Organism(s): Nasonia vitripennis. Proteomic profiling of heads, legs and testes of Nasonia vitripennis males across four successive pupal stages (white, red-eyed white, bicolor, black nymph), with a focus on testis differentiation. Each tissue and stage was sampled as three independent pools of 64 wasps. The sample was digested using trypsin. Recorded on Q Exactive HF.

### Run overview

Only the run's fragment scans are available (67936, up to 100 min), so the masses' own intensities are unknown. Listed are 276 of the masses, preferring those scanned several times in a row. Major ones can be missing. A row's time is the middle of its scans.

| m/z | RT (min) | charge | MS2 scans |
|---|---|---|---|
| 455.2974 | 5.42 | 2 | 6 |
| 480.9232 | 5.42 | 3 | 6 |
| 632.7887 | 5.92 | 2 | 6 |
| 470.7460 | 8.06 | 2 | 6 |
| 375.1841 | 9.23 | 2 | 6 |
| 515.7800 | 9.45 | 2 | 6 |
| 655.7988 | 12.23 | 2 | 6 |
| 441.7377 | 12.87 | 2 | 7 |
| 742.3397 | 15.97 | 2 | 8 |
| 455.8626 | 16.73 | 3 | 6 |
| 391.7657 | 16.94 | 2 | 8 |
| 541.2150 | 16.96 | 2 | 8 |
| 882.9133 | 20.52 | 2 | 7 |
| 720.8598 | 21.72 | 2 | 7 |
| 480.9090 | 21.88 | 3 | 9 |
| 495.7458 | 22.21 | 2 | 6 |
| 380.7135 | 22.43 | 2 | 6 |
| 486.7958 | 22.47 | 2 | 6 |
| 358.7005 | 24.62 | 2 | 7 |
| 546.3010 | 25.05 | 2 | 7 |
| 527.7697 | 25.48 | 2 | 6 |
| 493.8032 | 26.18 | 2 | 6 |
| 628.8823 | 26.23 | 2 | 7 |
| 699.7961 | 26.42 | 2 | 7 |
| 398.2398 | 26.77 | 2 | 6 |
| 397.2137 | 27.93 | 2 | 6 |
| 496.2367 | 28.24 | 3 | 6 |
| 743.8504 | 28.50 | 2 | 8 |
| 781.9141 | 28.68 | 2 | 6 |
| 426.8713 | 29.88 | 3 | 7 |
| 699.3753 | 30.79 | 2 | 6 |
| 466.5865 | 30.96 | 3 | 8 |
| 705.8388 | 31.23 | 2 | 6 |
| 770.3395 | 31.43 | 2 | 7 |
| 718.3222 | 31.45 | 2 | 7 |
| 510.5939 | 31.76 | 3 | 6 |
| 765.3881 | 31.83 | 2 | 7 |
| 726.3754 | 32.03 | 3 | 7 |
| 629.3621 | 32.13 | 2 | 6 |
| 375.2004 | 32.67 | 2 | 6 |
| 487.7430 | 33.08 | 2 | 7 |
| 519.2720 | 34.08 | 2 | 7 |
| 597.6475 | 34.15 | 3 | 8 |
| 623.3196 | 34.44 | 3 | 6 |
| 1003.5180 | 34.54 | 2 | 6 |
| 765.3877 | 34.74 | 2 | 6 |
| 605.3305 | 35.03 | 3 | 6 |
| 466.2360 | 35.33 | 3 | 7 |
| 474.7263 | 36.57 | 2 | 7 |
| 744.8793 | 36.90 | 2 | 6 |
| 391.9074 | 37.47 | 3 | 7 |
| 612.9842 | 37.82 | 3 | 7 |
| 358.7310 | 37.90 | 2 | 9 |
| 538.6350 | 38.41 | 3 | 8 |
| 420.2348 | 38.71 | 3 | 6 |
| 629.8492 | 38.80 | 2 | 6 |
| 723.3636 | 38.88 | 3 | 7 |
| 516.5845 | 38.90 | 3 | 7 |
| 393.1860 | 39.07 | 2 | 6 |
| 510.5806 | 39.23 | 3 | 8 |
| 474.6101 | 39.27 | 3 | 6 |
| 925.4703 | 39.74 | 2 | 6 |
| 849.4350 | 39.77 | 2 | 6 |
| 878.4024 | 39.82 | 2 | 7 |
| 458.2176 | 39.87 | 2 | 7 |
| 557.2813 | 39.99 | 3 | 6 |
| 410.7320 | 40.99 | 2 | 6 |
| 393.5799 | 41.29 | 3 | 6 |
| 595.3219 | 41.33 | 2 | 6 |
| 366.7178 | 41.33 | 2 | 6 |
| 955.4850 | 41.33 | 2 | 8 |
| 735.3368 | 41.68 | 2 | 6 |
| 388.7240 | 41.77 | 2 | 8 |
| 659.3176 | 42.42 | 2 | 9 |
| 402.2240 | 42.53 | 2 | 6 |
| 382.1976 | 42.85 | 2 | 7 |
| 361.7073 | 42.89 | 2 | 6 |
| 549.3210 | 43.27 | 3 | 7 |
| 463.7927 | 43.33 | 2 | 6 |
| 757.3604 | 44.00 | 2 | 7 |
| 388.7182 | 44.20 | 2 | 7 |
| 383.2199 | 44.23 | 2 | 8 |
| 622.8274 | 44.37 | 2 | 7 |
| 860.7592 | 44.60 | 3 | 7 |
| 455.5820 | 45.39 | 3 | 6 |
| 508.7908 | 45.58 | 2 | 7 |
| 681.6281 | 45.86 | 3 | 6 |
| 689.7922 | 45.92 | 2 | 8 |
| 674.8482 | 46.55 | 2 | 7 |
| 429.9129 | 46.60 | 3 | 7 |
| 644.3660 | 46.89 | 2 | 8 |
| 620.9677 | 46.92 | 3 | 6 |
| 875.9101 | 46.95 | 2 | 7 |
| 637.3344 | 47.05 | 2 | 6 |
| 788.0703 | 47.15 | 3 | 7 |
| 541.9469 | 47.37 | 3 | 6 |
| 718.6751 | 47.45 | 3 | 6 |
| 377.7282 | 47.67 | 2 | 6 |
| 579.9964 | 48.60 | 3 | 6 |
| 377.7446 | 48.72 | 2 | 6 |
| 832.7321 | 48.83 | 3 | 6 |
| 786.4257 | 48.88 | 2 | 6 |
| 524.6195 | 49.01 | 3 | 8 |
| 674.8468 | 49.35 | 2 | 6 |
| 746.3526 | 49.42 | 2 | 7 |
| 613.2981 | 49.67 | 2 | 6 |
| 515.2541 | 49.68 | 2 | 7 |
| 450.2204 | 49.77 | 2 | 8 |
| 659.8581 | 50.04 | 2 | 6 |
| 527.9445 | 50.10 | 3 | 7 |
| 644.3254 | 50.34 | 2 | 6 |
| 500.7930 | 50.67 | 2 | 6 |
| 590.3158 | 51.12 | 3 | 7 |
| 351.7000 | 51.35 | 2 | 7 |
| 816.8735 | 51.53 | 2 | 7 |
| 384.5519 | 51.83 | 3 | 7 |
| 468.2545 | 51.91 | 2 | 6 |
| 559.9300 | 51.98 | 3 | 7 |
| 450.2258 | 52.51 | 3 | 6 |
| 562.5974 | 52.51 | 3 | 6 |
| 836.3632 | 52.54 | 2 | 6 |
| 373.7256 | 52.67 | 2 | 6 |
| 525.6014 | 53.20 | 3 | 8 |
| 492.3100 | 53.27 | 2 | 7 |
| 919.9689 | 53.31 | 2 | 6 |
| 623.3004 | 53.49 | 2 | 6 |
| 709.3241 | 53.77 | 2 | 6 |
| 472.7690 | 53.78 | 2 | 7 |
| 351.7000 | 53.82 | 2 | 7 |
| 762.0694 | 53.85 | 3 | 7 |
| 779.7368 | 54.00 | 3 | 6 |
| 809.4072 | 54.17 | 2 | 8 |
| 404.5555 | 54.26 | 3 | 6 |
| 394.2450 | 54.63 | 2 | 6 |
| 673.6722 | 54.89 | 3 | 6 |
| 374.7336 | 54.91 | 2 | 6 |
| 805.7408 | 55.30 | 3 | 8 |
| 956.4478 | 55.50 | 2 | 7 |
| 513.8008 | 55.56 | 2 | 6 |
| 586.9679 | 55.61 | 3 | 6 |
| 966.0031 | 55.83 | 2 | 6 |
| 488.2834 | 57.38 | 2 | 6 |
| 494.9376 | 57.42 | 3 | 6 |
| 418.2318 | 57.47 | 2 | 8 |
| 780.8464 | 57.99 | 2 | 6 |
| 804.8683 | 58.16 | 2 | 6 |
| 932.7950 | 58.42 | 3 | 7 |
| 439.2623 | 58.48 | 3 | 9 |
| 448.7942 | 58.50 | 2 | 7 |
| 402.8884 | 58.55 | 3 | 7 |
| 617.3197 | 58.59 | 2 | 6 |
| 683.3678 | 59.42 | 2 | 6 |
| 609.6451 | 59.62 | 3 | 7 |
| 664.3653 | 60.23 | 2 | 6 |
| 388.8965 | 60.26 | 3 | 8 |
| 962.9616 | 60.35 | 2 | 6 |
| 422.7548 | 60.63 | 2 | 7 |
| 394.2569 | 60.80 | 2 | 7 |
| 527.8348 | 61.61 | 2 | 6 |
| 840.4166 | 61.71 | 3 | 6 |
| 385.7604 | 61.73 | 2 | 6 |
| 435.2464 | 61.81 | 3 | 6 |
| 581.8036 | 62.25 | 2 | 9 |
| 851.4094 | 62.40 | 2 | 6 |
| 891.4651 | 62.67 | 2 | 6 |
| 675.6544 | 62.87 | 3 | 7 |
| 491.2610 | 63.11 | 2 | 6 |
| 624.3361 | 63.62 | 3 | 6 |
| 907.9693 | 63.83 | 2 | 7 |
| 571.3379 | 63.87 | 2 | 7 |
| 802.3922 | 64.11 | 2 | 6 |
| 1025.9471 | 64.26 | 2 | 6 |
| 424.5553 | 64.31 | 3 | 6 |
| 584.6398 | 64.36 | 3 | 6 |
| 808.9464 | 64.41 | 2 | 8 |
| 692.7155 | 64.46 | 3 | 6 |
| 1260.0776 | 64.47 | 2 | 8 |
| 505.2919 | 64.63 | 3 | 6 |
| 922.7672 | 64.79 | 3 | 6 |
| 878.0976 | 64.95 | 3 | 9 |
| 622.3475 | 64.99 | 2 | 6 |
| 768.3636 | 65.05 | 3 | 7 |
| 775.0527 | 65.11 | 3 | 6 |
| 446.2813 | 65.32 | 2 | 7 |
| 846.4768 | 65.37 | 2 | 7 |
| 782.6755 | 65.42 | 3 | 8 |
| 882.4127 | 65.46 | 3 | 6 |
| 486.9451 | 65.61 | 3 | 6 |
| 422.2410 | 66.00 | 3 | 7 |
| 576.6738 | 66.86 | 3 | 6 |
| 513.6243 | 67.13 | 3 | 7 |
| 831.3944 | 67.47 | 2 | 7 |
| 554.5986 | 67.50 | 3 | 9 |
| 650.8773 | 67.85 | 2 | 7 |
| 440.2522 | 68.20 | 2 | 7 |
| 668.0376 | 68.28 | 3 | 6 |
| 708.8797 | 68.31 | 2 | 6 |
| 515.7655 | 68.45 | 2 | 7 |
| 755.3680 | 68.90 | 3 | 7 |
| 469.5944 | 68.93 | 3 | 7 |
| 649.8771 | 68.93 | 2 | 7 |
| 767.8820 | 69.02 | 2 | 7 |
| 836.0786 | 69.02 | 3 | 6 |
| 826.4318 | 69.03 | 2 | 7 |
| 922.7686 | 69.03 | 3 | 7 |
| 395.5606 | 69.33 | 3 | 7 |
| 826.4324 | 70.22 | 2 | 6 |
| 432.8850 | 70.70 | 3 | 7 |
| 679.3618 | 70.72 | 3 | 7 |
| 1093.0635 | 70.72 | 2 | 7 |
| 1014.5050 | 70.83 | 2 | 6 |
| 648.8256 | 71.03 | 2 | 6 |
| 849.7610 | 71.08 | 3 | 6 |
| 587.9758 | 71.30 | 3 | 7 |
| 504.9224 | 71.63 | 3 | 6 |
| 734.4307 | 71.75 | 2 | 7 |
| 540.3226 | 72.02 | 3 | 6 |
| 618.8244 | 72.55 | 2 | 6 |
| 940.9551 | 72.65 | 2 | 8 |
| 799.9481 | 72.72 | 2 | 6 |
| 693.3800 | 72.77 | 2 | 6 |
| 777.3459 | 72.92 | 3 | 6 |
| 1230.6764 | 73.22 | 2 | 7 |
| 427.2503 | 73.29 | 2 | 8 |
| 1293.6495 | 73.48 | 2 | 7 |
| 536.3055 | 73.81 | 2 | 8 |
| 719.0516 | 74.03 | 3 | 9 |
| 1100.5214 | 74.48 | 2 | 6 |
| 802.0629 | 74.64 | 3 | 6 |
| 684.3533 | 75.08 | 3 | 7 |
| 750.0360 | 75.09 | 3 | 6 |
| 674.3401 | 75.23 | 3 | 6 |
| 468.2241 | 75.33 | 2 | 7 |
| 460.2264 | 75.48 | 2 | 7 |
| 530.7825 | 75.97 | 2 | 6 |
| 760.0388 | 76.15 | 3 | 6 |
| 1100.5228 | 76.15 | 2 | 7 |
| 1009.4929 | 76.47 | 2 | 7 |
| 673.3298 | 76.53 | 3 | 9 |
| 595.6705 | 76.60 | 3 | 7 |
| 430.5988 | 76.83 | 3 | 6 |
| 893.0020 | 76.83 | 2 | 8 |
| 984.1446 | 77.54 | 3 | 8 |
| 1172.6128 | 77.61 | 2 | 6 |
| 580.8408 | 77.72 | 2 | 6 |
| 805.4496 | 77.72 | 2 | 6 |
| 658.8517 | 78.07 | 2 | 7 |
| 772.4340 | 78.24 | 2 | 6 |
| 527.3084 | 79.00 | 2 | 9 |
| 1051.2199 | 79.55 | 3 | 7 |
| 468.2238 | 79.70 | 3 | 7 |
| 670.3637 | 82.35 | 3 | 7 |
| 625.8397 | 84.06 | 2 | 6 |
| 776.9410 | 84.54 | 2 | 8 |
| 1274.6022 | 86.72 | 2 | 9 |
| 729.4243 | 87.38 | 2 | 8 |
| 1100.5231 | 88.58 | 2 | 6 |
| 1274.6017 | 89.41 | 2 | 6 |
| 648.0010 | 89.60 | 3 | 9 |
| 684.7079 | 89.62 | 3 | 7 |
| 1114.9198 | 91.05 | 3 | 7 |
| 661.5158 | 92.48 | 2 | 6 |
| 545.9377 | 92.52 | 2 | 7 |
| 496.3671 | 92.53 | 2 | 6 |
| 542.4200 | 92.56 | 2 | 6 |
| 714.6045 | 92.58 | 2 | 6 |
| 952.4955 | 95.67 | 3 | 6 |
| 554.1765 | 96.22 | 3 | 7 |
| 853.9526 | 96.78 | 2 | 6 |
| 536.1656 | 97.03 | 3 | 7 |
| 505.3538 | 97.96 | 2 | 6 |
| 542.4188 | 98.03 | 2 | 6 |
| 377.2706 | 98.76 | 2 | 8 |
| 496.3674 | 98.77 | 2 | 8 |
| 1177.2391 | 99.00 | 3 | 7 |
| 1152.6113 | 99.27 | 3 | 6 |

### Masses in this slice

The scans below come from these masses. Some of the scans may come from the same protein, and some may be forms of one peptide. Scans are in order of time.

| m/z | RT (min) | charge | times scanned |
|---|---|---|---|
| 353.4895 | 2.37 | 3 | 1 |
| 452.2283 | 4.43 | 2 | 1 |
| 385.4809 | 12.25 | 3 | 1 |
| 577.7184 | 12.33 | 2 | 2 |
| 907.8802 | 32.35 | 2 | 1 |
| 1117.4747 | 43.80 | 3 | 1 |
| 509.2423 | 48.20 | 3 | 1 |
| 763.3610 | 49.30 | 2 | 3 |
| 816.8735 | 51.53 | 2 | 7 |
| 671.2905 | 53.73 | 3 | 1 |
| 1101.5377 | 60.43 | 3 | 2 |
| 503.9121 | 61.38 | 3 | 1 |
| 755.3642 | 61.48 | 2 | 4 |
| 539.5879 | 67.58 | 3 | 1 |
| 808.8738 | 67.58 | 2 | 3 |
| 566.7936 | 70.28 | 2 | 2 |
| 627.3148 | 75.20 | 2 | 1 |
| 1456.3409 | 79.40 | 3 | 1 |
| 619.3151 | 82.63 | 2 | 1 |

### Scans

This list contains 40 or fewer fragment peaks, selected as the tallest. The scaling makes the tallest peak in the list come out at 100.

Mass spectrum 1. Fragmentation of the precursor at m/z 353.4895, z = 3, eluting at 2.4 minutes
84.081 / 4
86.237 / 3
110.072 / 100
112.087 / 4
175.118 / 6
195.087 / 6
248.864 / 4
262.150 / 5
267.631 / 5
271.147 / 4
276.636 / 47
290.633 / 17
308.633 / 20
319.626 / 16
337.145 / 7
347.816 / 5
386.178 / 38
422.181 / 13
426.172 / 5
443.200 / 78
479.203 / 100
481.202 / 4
Best candidate: RNDGHGC(+57.02)SR
ID confidence: 99%
Peaks accounted for: 479.203 is y(4) | 110.072 is imm H | 443.200 is b(4) | 386.178 is b(3) | 308.633 is y(5)²⁺ | 290.633 is b(5)²⁺ | 422.181 is y(3) | 337.145 is y(6)²⁺ | 195.087 is internal GH | 175.118 is y(1) | 347.816 is precursor-NH3³⁺ | 262.150 is y(2) | 426.172 is b(4)-NH3 | 112.087 is imm R-NH3 | 271.147 is b(2)

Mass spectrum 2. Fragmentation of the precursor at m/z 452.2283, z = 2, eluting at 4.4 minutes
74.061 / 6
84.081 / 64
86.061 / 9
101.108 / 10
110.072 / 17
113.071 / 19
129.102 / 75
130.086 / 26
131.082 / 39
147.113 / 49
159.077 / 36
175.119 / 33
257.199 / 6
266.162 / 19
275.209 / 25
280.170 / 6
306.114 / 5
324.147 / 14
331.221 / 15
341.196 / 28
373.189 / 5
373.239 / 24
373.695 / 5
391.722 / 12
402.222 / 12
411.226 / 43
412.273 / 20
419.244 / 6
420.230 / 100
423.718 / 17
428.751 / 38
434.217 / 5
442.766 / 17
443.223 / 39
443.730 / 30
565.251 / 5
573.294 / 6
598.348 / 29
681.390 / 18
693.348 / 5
Best candidate: GTM(+15.99)WHKK
ID confidence: 99%
Peaks accounted for: 420.230 is precursor-CH4SO²⁺ | 129.102 is y(1)-H2O | 84.081 is imm K-NH3 | 147.113 is y(1) | 443.223 is precursor-H2O²⁺ | 131.082 is a(2) | 159.077 is b(2) | 598.348 is y(4) | 341.196 is y(5)-CH4SO²⁺ | 130.086 is y(1)-NH3 | 275.209 is y(2) | 412.273 is y(3) | 423.718 is y(6)²⁺ | 110.072 is imm H | 391.722 is y(6)-CH4SO²⁺ | 101.108 is imm K | 257.199 is y(2)-H2O | 74.061 is imm T | 373.189 is y(5)²⁺ | 565.251 is b(5)-CH4SO | 306.114 is b(3) | 693.348 is b(6)-CH4SO

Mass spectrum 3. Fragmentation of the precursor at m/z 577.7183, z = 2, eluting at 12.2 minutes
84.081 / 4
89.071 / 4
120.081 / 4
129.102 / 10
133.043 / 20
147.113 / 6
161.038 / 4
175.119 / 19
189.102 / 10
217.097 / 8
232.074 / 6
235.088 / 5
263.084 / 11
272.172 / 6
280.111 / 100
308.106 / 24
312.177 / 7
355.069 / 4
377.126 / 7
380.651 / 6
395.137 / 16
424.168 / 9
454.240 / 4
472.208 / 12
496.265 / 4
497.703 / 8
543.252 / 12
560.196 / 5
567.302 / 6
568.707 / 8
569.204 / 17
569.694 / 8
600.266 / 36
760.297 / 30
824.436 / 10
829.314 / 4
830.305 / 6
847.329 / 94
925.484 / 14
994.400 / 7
Best candidate: C(+57.02)FSC(+57.02)GAC(+57.02)HR
ID confidence: 99%
Peaks accounted for: 280.111 is a(2) | 847.329 is y(7) | 600.266 is y(5) | 760.297 is y(6) | 308.106 is b(2) | 133.043 is a(1) | 175.119 is y(1) | 569.204 is precursor-NH3²⁺ | 395.137 is b(3) | 472.208 is y(3) | 424.168 is y(7)²⁺ | 568.707 is precursor-H2O²⁺ | 497.703 is y(8)²⁺ | 312.177 is y(2) | 994.400 is y(8) | 377.126 is b(3)-H2O | 232.074 is internal AC(+57.02) | 380.651 is y(6)²⁺ | 830.305 is y(7)-NH3 | 120.081 is imm F | 829.314 is y(7)-H2O

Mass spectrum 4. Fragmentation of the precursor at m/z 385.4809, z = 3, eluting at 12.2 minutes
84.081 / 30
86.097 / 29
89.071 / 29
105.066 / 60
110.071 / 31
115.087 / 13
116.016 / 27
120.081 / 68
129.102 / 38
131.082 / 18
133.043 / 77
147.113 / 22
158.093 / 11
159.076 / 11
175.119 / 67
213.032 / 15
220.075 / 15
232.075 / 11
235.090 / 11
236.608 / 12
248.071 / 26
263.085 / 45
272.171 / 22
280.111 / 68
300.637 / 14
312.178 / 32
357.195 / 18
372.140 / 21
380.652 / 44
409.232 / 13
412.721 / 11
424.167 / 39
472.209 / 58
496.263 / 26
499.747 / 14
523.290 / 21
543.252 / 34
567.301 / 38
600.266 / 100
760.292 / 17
The same neutral mass as scan 3, in a different charge state and at about the same time. Recurring here: scan 3's y(1), y(2), y(3), y(5), y(6), y(6)²⁺ and y(7)²⁺.
Best candidate: C(+57.02)FSC(+57.02)GAC(+57.02)HR
ID confidence: 99%
Peaks accounted for: 600.266 is y(5) | 133.043 is a(1) | 280.111 is a(2) | 120.081 is imm F | 175.119 is y(1) | 472.209 is y(3) | 380.652 is y(6)²⁺ | 424.167 is y(7)²⁺ | 312.178 is y(2) | 110.071 is imm H | 248.071 is internal SC(+57.02) | 372.140 is y(6)-NH3²⁺ | 760.292 is y(6) | 220.075 is internal SC(+57.02)-CO | 300.637 is y(5)²⁺ | 236.608 is y(3)²⁺ | 232.075 is internal AC(+57.02) | 158.093 is y(1)-NH3

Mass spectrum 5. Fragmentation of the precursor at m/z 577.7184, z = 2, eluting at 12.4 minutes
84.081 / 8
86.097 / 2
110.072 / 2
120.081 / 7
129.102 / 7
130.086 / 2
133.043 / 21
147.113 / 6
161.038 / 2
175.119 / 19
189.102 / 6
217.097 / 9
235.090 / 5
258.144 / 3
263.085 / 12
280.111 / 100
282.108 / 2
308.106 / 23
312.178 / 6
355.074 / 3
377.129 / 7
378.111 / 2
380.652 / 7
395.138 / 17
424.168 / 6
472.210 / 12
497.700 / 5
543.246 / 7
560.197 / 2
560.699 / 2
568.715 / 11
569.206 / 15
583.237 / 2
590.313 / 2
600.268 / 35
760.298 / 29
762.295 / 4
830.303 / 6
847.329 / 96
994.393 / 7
Same precursor as scan 3 and at about the same time. Recurring here: scan 3's y(3), y(5), y(6), y(6)²⁺, y(7), y(7)²⁺, y(8) and y(8)²⁺.
Best candidate: C(+57.02)FSC(+57.02)GAC(+57.02)HR
ID confidence: 99%
Peaks accounted for: 280.111 is a(2) | 847.329 is y(7) | 600.268 is y(5) | 760.298 is y(6) | 308.106 is b(2) | 133.043 is a(1) | 175.119 is y(1) | 395.138 is b(3) | 569.206 is precursor-NH3²⁺ | 472.210 is y(3) | 568.715 is precursor-H2O²⁺ | 543.246 is y(4) | 120.081 is imm F | 994.393 is y(8) | 380.652 is y(6)²⁺ | 377.129 is b(3)-H2O | 312.178 is y(2) | 830.303 is y(7)-NH3 | 424.168 is y(7)²⁺ | 497.700 is y(8)²⁺ | 110.072 is imm H | 583.237 is y(5)-NH3

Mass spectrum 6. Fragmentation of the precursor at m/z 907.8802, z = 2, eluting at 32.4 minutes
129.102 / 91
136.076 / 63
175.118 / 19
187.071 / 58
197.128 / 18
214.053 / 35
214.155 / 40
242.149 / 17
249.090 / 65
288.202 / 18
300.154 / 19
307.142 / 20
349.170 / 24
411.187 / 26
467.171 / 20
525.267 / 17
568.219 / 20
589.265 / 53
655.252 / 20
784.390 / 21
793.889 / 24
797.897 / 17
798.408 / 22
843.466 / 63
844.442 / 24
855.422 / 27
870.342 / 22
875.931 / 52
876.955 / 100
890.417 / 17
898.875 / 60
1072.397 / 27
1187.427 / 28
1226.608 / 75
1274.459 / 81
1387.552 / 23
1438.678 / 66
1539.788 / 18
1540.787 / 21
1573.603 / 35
Best candidate: QLGELSDSDNTSTC(+57.02)C(+57.02)K
ID confidence: 99%
Peaks accounted for: 129.102 is y(1)-H2O | 1274.459 is y(11) | 898.875 is precursor-H2O²⁺ | 214.155 is a(2) | 1573.603 is y(14) | 1187.427 is y(10) | 1072.397 is y(9) | 411.187 is b(4)-NH3 | 1387.552 is y(12) | 870.342 is y(7) | 467.171 is y(3) | 655.252 is y(5) | 568.219 is y(4) | 307.142 is y(2) | 300.154 is internal LGE | 242.149 is b(2)

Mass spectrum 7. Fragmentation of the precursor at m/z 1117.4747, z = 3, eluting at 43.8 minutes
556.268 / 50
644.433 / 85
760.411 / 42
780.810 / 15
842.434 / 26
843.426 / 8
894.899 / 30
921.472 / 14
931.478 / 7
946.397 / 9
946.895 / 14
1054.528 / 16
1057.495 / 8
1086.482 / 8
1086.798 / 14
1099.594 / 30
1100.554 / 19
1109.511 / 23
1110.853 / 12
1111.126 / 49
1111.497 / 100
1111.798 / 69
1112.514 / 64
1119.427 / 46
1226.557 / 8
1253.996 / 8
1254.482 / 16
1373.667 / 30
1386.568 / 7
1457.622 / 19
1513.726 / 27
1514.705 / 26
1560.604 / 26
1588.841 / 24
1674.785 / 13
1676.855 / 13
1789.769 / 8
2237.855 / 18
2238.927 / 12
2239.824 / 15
Best candidate: C(+57.02)FNC(+57.02)AEC(+57.02)HRPLDSMLAC(+57.02)DGPDKEIHC(+57.02)R via the M+2 peak
ID confidence: 90%
Peaks accounted for: 556.268 is y(9)²⁺ | 1111.126 is precursor-NH3³⁺ | 1119.427 is b(18)²⁺ | 894.899 is y(15)²⁺ | 842.434 is y(6) | 1560.604 is b(12) | 1457.622 is y(12) | 2237.855 is b(18) | 1054.528 is y(8) | 780.810 is b(12)²⁺ | 946.895 is b(15)²⁺ 13C | 946.397 is b(15)²⁺ | 1253.996 is b(21)²⁺ | 1226.557 is y(10) | 1057.495 is y(18)²⁺ | 1386.568 is y(11)

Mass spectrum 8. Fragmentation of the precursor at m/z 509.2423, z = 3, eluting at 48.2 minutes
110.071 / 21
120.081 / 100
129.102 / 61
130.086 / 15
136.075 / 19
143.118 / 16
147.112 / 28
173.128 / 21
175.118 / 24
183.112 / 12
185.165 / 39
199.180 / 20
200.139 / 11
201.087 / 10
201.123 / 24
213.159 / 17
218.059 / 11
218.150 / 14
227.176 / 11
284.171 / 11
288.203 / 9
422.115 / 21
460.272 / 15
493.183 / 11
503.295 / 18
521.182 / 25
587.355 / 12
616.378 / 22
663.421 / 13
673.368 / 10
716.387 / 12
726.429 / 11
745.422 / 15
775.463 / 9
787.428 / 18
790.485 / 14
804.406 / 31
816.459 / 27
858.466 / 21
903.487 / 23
Best candidate: C(+57.02)GGM(+15.99)VFAAEQQLAK
ID confidence: 99%
Peaks accounted for: 120.081 is imm F | 129.102 is y(1)-H2O | 147.112 is y(1) | 521.182 is b(5) | 201.123 is y(2)-NH3 | 858.466 is y(8) | 422.115 is b(4) | 787.428 is y(7) | 130.086 is y(1)-NH3 | 218.150 is y(2) | 716.387 is y(6) | 587.355 is y(5) | 218.059 is b(2) | 200.139 is y(2)-H2O

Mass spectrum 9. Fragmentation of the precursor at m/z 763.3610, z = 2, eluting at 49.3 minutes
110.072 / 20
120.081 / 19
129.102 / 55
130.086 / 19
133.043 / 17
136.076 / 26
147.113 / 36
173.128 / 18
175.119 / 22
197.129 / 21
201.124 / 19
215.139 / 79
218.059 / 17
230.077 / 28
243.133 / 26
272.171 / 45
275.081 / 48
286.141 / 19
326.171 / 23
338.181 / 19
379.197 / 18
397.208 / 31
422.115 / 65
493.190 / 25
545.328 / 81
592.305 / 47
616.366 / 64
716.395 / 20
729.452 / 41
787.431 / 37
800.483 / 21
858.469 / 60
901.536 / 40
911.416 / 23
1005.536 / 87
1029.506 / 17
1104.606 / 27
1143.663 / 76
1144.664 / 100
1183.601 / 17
Same neutral mass as scan 8, in a different charge state. Recurring here: that scan's b(2), b(4), y(1), y(6), y(7) and y(8).
Best candidate: C(+57.02)GGM(+15.99)VFAAEQQLAK
ID confidence: 99%
Peaks accounted for: 1005.536 is y(9) | 422.115 is b(4) | 858.469 is y(8) | 129.102 is y(1)-H2O | 275.081 is b(3) | 787.431 is y(7) | 147.113 is y(1) | 1104.606 is y(10) | 716.395 is y(6) | 120.081 is imm F | 130.086 is y(1)-NH3 | 201.124 is y(2)-NH3 | 133.043 is a(1) | 218.059 is b(2)

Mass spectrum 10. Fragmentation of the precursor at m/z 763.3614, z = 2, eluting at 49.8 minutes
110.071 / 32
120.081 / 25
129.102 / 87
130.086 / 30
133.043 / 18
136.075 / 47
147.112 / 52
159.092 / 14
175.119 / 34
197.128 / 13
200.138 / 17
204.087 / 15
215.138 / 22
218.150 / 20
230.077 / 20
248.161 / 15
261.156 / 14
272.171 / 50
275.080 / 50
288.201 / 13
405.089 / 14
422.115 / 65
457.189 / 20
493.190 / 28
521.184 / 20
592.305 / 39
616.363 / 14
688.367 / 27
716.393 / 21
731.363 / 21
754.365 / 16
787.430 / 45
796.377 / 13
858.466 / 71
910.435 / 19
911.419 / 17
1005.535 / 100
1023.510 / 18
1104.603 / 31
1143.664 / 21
Same precursor as scan 9 and at about the same time. The peaks in common include that scan's b(3), b(4), y(1), y(6), y(7), y(8), y(9) and y(10).
Best candidate: C(+57.02)GGM(+15.99)VFAAEQQLAK
ID confidence: 99%
Peaks accounted for: 1005.535 is y(9) | 129.102 is y(1)-H2O | 858.466 is y(8) | 422.115 is b(4) | 147.112 is y(1) | 275.080 is b(3) | 787.430 is y(7) | 1104.603 is y(10) | 130.086 is y(1)-NH3 | 493.190 is a(5) | 120.081 is imm F | 731.363 is precursor-CH4SO²⁺ | 716.393 is y(6) | 521.184 is b(5) | 218.150 is y(2) | 457.189 is b(5)-CH4SO | 133.043 is a(1) | 200.138 is y(2)-H2O

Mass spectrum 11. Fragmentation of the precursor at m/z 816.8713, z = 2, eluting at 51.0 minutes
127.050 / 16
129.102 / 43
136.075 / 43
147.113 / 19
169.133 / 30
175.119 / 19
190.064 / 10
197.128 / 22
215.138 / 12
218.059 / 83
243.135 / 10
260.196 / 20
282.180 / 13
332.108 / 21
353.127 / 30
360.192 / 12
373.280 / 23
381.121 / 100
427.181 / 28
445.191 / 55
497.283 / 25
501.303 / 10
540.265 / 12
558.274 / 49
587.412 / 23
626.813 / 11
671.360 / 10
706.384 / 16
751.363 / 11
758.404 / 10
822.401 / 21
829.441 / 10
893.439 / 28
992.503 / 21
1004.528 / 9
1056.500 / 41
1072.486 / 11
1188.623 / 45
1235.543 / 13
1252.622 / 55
Best candidate: C(+57.02)GYPVYAAEQM(+15.99)ISK
ID confidence: 99%
Peaks accounted for: 381.121 is b(3) | 218.059 is b(2) | 1252.622 is y(11) | 1188.623 is y(11)-CH4SO | 129.102 is y(1)-H2O | 136.075 is imm Y | 1056.500 is y(9) | 169.133 is internal PV-CO | 353.127 is a(3) | 893.439 is y(8) | 197.128 is internal PV | 992.503 is y(9)-CH4SO | 822.401 is y(7) | 147.113 is y(1) | 360.192 is internal YPV | 626.813 is y(11)²⁺ | 751.363 is y(6) | 758.404 is y(7)-CH4SO | 829.441 is y(8)-CH4SO | 190.064 is a(2)

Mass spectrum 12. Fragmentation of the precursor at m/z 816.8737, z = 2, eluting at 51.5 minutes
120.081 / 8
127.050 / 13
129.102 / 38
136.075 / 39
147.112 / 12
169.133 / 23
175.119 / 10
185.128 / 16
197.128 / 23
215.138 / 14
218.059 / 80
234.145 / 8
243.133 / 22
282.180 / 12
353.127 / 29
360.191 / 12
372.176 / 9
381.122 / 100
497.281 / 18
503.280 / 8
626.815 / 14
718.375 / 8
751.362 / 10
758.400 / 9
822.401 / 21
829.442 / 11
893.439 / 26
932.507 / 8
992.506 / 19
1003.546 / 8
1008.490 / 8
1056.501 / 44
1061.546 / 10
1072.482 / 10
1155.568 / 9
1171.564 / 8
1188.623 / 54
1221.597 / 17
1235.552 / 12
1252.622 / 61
Same precursor as scan 11. Recurring here: scan 11's b(3), y(1), y(6), y(7), y(8), y(9), y(11) and y(11)²⁺.
Best candidate: C(+57.02)GYPVYAAEQM(+15.99)ISK
ID confidence: 99%
Peaks accounted for: 381.122 is b(3) | 218.059 is b(2) | 1252.622 is y(11) | 1188.623 is y(11)-CH4SO | 1056.501 is y(9) | 136.075 is imm Y | 129.102 is y(1)-H2O | 353.127 is a(3) | 893.439 is y(8) | 169.133 is internal PV-CO | 197.128 is internal PV | 822.401 is y(7) | 992.506 is y(9)-CH4SO | 626.815 is y(11)²⁺ | 147.112 is y(1) | 360.191 is internal YPV | 829.442 is y(8)-CH4SO | 751.362 is y(6) | 1155.568 is y(10) | 758.400 is y(7)-CH4SO | 234.145 is y(2)

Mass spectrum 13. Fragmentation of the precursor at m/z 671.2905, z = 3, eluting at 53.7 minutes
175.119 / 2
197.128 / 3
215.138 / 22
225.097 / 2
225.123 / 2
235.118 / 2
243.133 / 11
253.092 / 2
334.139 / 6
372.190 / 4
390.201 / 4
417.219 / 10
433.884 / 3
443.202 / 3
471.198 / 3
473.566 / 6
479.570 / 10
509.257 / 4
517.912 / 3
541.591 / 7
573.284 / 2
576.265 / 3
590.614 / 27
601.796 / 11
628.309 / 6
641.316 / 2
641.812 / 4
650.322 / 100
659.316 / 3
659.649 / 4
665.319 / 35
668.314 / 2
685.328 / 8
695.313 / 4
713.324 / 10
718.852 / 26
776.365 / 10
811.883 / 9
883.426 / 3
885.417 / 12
Best candidate: SLDSTNLNDGPDGDIYC(+57.02)R
ID confidence: 60%
Peaks accounted for: 175.119 is y(1)

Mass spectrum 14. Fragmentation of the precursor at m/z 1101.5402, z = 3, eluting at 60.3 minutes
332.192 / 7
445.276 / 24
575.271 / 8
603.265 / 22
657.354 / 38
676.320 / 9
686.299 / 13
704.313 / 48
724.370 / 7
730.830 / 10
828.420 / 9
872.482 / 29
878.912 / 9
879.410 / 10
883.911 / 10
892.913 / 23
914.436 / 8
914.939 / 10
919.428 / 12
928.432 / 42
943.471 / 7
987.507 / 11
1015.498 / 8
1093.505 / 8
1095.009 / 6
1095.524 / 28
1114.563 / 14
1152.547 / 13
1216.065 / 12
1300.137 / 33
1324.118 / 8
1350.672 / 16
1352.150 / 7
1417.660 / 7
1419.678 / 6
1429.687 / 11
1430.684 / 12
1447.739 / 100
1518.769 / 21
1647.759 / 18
Best candidate: GFGFGHTPTLVSTDTEHAPSYIDSKPDLGQK
ID confidence: 90%
Peaks accounted for: 1447.739 is y(13) | 704.313 is b(7) | 928.432 is b(18)²⁺ | 657.354 is y(6) | 1300.137 is y(24)²⁺ | 872.482 is y(8) | 1095.524 is precursor-H2O³⁺ | 445.276 is y(4) | 892.913 is b(17)²⁺ | 603.265 is b(6) | 1518.769 is y(14) | 1647.759 is b(16) | 1114.563 is b(11) | 686.299 is b(7)-H2O | 919.428 is b(18)-H2O²⁺ | 1216.065 is b(23)²⁺ | 987.507 is y(9) | 883.911 is b(17)-H2O²⁺ | 828.420 is y(15)²⁺ | 676.320 is a(7) | 575.271 is a(6) | 1015.498 is b(10) | 1417.660 is b(14) | 332.192 is y(3) | 724.370 is y(13)²⁺ | 943.471 is y(17)²⁺ | 1095.009 is y(20)²⁺

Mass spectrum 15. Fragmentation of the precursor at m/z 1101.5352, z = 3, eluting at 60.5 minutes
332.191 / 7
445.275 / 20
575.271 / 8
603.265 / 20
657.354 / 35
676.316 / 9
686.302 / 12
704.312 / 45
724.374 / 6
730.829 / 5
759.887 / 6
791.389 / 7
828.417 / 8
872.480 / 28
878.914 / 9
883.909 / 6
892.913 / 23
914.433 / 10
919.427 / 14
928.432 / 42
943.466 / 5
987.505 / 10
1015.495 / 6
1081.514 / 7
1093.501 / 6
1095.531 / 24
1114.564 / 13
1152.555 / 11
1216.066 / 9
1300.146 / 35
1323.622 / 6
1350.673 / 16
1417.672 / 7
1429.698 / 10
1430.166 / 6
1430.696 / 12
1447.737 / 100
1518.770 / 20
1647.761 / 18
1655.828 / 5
The same precursor as scan 14 and at about the same time. Recurring here: that scan's y(8), y(9), y(13), y(13)²⁺, y(14), y(15)²⁺, y(17)²⁺ and y(24)²⁺.
Best candidate: GFGFGHTPTLVSTDTEHAPSYIDSKPDLGQK
ID confidence: 90%
Peaks accounted for: 1447.737 is y(13) | 704.312 is b(7) | 928.432 is b(18)²⁺ | 657.354 is y(6) | 1300.146 is y(24)²⁺ | 872.480 is y(8) | 1095.531 is precursor-H2O³⁺ | 892.913 is b(17)²⁺ | 603.265 is b(6) | 1518.770 is y(14) | 445.275 is y(4) | 1647.761 is b(16) | 1350.673 is y(12) | 919.427 is b(18)-H2O²⁺ | 1114.564 is b(11) | 686.302 is b(7)-H2O | 1430.696 is y(13)-NH3 | 987.505 is y(9) | 1216.066 is b(23)²⁺ | 676.316 is a(7) | 828.417 is y(15)²⁺ | 575.271 is a(6) | 1417.672 is b(14) | 332.191 is y(3) | 883.909 is b(17)-H2O²⁺ | 1015.495 is b(10) | 724.374 is y(13)²⁺ | 759.887 is y(14)²⁺ | 1323.622 is b(25)²⁺ | 943.466 is y(17)²⁺ | 1655.828 is y(15)

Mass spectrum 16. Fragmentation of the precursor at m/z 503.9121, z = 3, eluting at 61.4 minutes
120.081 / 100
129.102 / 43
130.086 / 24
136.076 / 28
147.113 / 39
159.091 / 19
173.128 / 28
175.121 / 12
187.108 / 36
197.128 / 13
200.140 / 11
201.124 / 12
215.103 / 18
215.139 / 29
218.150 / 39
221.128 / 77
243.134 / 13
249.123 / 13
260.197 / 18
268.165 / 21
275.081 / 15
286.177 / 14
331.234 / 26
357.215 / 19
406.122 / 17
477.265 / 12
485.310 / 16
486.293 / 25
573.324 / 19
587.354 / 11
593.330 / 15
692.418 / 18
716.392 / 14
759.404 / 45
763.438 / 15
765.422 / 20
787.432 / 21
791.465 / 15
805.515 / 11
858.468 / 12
Against scan 8, this peptide measures about 15.99 Da lighter. Shared peaks include scan 8's y(1), y(2), y(5), y(6), y(7) and y(8). Moved by the same mass: scan 8's b(4) to 406.122.
Best candidate: C(+57.02)GGMVFAAEQQLAK
ID confidence: 99%
Peaks accounted for: 120.081 is imm F | 129.102 is y(1)-H2O | 218.150 is y(2) | 147.113 is y(1) | 331.234 is y(3) | 130.086 is y(1)-NH3 | 787.432 is y(7) | 406.122 is b(4) | 275.081 is b(3) | 716.392 is y(6) | 201.124 is y(2)-NH3 | 858.468 is y(8) | 200.140 is y(2)-H2O | 587.354 is y(5)

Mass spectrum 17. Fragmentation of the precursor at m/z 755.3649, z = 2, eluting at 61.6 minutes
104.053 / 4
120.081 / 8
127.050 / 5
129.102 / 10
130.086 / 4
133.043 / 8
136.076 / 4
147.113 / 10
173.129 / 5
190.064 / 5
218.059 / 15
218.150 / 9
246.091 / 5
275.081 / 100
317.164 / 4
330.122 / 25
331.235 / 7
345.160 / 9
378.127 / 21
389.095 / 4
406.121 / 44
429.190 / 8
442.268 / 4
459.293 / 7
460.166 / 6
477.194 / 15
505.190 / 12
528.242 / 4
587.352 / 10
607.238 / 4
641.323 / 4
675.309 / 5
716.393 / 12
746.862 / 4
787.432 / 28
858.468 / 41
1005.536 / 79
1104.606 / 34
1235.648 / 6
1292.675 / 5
Same neutral mass as scan 16, at another charge and at about the same time. Shared peaks include that scan's b(4), y(1), y(2), y(3), y(5), y(6), y(7) and y(8).
Best candidate: C(+57.02)GGMVFAAEQQLAK
ID confidence: 99%
Peaks accounted for: 275.081 is b(3) | 1005.536 is y(9) | 406.121 is b(4) | 858.468 is y(8) | 1104.606 is y(10) | 787.432 is y(7) | 378.127 is a(4) | 477.194 is a(5) | 218.059 is b(2) | 716.393 is y(6) | 505.190 is b(5) | 129.102 is y(1)-H2O | 147.113 is y(1) | 587.352 is y(5) | 345.160 is internal GGMV | 218.150 is y(2) | 120.081 is imm F | 133.043 is a(1) | 331.235 is y(3) | 459.293 is y(4) | 1235.648 is y(11) | 1292.675 is y(12) | 246.091 is internal GGM | 190.064 is a(2) | 130.086 is y(1)-NH3 | 104.053 is imm M | 442.268 is y(4)-NH3

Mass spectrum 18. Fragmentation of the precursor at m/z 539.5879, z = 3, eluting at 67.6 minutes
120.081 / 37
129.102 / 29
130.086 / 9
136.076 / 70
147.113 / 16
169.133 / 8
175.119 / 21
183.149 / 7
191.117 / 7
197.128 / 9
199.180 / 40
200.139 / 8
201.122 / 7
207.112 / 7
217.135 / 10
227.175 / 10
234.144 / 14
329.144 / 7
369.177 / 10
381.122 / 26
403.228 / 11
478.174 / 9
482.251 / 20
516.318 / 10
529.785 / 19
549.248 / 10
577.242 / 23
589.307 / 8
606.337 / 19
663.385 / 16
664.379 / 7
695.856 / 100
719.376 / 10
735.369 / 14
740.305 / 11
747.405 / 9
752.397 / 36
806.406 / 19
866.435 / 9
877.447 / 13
Compared with scan 11, this peptide measures about 15.99 Da lighter. Recurring here: that scan's b(3) and y(1). Moved by the same mass: scan 11's y(6) to 735.369, y(7) to 806.406, y(8) to 877.447.
Best candidate: C(+57.02)GYPVYAAEQMISK
ID confidence: 99%
Peaks accounted for: 136.076 is imm Y | 129.102 is y(1)-H2O | 381.122 is b(3) | 577.242 is b(5) | 806.406 is y(7) | 147.113 is y(1) | 735.369 is y(6) | 234.144 is y(2) | 877.447 is y(8) | 740.305 is b(6) | 549.248 is a(5) | 130.086 is y(1)-NH3 | 478.174 is b(4) | 329.144 is internal AEQ

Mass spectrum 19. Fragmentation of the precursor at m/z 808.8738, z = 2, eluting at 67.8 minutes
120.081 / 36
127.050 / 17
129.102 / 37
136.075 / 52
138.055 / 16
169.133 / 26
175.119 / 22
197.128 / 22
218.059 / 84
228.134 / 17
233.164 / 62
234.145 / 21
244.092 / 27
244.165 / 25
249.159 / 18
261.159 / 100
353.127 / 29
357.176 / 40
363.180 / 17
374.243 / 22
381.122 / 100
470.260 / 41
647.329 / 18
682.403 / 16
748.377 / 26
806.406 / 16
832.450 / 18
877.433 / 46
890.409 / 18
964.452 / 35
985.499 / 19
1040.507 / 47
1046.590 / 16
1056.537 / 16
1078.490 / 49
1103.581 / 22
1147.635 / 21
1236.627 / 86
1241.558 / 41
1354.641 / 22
The same neutral mass as scan 18, at another charge and at about the same time. The peaks in common include that scan's b(3), y(2) and y(7).
Best candidate: C(+57.02)GYPVYAAEQMISK
ID confidence: 90%
Peaks accounted for: 381.122 is b(3) | 1236.627 is y(11) | 218.059 is b(2) | 136.075 is imm Y | 1040.507 is y(9) | 129.102 is y(1)-H2O | 353.127 is a(3) | 234.145 is y(2) | 806.406 is y(7)
Likely also present: LFLYNSETGQVMGR/2 at m/z 807.90, with 175.119 is y(1) | 261.159 is b(2) | 363.180 is y(3) | 374.243 is b(3) | 647.329 is y(6) | 748.377 is y(7) | 964.452 is y(9) | 1078.490 is y(10) | 1241.558 is y(11) | 1354.641 is y(12)

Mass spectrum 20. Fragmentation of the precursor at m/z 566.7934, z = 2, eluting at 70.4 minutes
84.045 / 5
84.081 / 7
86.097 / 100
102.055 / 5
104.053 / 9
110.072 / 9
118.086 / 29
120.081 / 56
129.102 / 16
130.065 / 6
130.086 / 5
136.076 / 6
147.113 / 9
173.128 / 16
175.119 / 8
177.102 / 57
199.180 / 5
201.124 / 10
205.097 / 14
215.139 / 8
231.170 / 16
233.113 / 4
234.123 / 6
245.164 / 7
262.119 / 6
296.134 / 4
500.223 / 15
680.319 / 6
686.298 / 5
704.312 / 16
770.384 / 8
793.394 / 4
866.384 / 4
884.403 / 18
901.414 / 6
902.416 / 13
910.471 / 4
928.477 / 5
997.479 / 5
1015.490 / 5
Best candidate: GFGFGHTPTLV
ID confidence: 99%
Peaks accounted for: 86.097 is imm L/I | 177.102 is a(2) | 120.081 is imm F | 118.086 is y(1) | 884.403 is b(9)-H2O | 704.312 is b(7) | 231.170 is y(2) | 205.097 is b(2) | 902.416 is b(9) | 110.072 is imm H | 215.139 is internal TL | 262.119 is b(3) | 234.123 is a(3) | 1015.490 is b(10) | 928.477 is y(9) | 686.298 is b(7)-H2O | 997.479 is b(10)-H2O | 910.471 is y(9)-H2O | 296.134 is internal GHT

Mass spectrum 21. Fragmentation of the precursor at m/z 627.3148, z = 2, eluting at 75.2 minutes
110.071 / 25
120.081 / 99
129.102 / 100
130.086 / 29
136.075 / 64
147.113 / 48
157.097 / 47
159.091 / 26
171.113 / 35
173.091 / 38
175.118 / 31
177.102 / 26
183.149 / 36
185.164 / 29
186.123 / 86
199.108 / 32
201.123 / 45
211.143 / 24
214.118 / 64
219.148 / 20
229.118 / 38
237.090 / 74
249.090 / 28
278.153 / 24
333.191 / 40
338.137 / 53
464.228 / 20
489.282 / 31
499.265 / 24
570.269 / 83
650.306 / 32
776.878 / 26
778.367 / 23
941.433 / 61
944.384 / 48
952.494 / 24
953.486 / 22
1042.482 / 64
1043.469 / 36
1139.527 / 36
Best candidate: IPTYQWWMK via the M+1 peak
ID confidence: 90%
Peaks accounted for: 129.102 is y(1)-H2O | 570.269 is y(8)²⁺ | 1042.482 is y(7) | 136.075 is imm Y | 941.433 is y(6) | 147.113 is y(1) | 183.149 is a(2) | 1139.527 is y(8) | 650.306 is y(4) | 130.086 is y(1)-NH3 | 159.091 is imm W | 278.153 is y(2) | 211.143 is b(2) | 778.367 is y(5) | 464.228 is y(3)

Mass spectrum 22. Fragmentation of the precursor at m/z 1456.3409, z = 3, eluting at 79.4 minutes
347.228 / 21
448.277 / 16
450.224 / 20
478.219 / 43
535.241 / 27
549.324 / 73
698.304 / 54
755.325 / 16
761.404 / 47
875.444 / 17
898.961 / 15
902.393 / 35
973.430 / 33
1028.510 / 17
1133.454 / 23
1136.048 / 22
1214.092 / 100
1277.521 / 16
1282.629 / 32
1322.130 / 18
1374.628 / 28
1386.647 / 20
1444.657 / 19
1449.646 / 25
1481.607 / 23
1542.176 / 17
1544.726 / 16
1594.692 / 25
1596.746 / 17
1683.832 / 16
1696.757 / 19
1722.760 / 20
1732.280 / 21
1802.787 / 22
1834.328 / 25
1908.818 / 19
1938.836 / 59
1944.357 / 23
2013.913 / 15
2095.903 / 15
Best candidate: WGPHGYGFAC(+57.02)GSGFLQTDGVSEEELSASRPFYNPDTTSIK via the M+2 peak
ID confidence: 85%
Competing matches: GWPHGYGFAC(+57.02)GSGFLQTDGVSEEELSASRPFYNPDTTSIK via the M+2 peak (10%)
These differ by one swap of neighbours.
Peaks accounted for (best match): 1214.092 is y(22)²⁺ | 549.324 is y(5) | 1938.836 is b(18) | 698.304 is b(6) | 761.404 is y(7) | 478.219 is b(4) | 902.393 is b(8) | 973.430 is b(9) | 1282.629 is y(11) | 1374.628 is y(38)³⁺ | 535.241 is b(5) | 1594.692 is b(15) | 1834.328 is y(34)²⁺ | 1449.646 is precursor-H2O³⁺ | 1944.357 is y(36)²⁺ | 1133.454 is b(10) | 1481.607 is b(14) | 1136.048 is y(20)²⁺ | 1802.787 is b(33)²⁺ | 347.228 is y(3) | 1732.280 is y(32)²⁺ | 450.224 is a(4) | 1722.760 is b(16) | 1696.757 is y(31)²⁺ | 1908.818 is b(35)²⁺ | 1322.130 is y(24)²⁺ | 875.444 is y(8) | 1542.176 is b(29)²⁺ | 1683.832 is y(15) | 755.325 is b(7) | 1544.726 is y(28)²⁺ | 1277.521 is b(12) | 448.277 is y(4) | 898.961 is y(16)²⁺

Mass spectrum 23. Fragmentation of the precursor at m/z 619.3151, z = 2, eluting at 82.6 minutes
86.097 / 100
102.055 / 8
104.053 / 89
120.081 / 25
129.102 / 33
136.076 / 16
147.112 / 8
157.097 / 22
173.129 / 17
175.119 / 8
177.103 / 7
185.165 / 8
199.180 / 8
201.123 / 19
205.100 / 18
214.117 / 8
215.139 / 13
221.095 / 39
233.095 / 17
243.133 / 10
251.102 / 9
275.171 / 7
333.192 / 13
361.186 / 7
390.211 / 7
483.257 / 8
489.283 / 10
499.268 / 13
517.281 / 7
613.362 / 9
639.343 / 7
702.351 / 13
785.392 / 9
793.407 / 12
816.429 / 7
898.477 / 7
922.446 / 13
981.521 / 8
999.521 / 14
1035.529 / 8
Best candidate: GVGFGVGAGTLTMA
ID confidence: 90%
Peaks accounted for: 86.097 is imm L/I | 104.053 is imm M | 221.095 is y(2) | 129.102 is a(2) | 120.081 is imm F | 157.097 is b(2) | 205.100 is internal TM-CO | 233.095 is internal TM | 999.521 is b(12)-H2O | 702.351 is b(9) | 215.139 is internal TL | 499.268 is b(6)-H2O | 333.192 is a(4) | 489.283 is a(6) | 785.392 is b(10)-H2O | 214.117 is b(3) | 517.281 is b(6) | 898.477 is b(11)-H2O | 361.186 is b(4)
Likely also present: LSLEEFIEGAK/2 at m/z 618.33, with 147.112 is y(1) | 201.123 is b(2) | 275.171 is y(3) | 793.407 is y(7) | 922.446 is y(8) | 1035.529 is y(9)

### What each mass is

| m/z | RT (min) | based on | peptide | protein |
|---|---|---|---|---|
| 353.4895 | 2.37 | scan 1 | RNDGHGC(+57.02)SR | LIM zinc-binding domain-containing protein (A0A7M6W5M8) |
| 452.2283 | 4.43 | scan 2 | GTM(+15.99)WHKK | LIM zinc-binding domain-containing protein (A0A7M6W5M8) |
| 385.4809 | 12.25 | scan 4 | C(+57.02)FSC(+57.02)GAC(+57.02)HR | LIM zinc-binding domain-containing protein (A0A7M6W5M8) |
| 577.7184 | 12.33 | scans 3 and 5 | C(+57.02)FSC(+57.02)GAC(+57.02)HR | LIM zinc-binding domain-containing protein (A0A7M6W5M8) |
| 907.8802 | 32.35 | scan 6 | QLGELSDSDNTSTC(+57.02)C(+57.02)K | Glycolipid transfer protein domain-containing protein (A0A7M7GEG9) |
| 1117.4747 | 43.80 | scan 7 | C(+57.02)FNC(+57.02)AEC(+57.02)HRPLDSMLAC(+57.02)DGPDKEIHC(+57.02)R via the M+2 peak | LIM zinc-binding domain-containing protein (A0A7M6W5M8) |
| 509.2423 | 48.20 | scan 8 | C(+57.02)GGM(+15.99)VFAAEQQLAK | LIM zinc-binding domain-containing protein (A0A7M6W5M8) |
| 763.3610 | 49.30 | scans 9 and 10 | C(+57.02)GGM(+15.99)VFAAEQQLAK | LIM zinc-binding domain-containing protein (A0A7M6W5M8) |
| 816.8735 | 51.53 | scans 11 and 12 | C(+57.02)GYPVYAAEQM(+15.99)ISK | LIM zinc-binding domain-containing protein (A0A7M6W5M8) |
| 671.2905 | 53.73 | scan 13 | SLDSTNLNDGPDGDIYC(+57.02)R (uncertain) | LIM zinc-binding domain-containing protein (A0A7M6W5M8), if the peptide is right |
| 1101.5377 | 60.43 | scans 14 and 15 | GFGFGHTPTLVSTDTEHAPSYIDSKPDLGQK | LIM zinc-binding domain-containing protein (A0A7M6W5M8) |
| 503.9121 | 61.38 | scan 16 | C(+57.02)GGMVFAAEQQLAK | LIM zinc-binding domain-containing protein (A0A7M6W5M8) |
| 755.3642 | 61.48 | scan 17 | C(+57.02)GGMVFAAEQQLAK | LIM zinc-binding domain-containing protein (A0A7M6W5M8) |
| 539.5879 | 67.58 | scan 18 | C(+57.02)GYPVYAAEQMISK | LIM zinc-binding domain-containing protein (A0A7M6W5M8) |
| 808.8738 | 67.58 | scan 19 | C(+57.02)GYPVYAAEQMISK | LIM zinc-binding domain-containing protein (A0A7M6W5M8) |
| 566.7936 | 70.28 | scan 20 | GFGFGHTPTLV | LIM zinc-binding domain-containing protein (A0A7M6W5M8) |
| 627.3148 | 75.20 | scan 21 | IPTYQWWMK via the M+1 peak | ATP-dependent 6-phosphofructokinase (A0A7M7HAR5) |
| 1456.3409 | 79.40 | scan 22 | WGPHGYGFAC(+57.02)GSGFLQTDGVSEEELSASRPFYNPDTTSIK via the M+2 peak | LIM zinc-binding domain-containing protein (A0A7M6W5M8) |
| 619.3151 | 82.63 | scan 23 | GVGFGVGAGTLTMA | LIM zinc-binding domain-containing protein (A0A7M6W5M8) |

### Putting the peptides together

- Scans 1, 2, 3, 4, 5, 7, 8, 9, 10, 11, 12, 14, 15, 16, 17, 18, 19, 20, 22 and 23: 10 peptides of LIM zinc-binding domain-containing protein (A0A7M6W5M8). These scans cover residues 276-315, 325-372, 383-436, 444-452 and 481-494 of its 494 residues. Scan 13 may belong here too.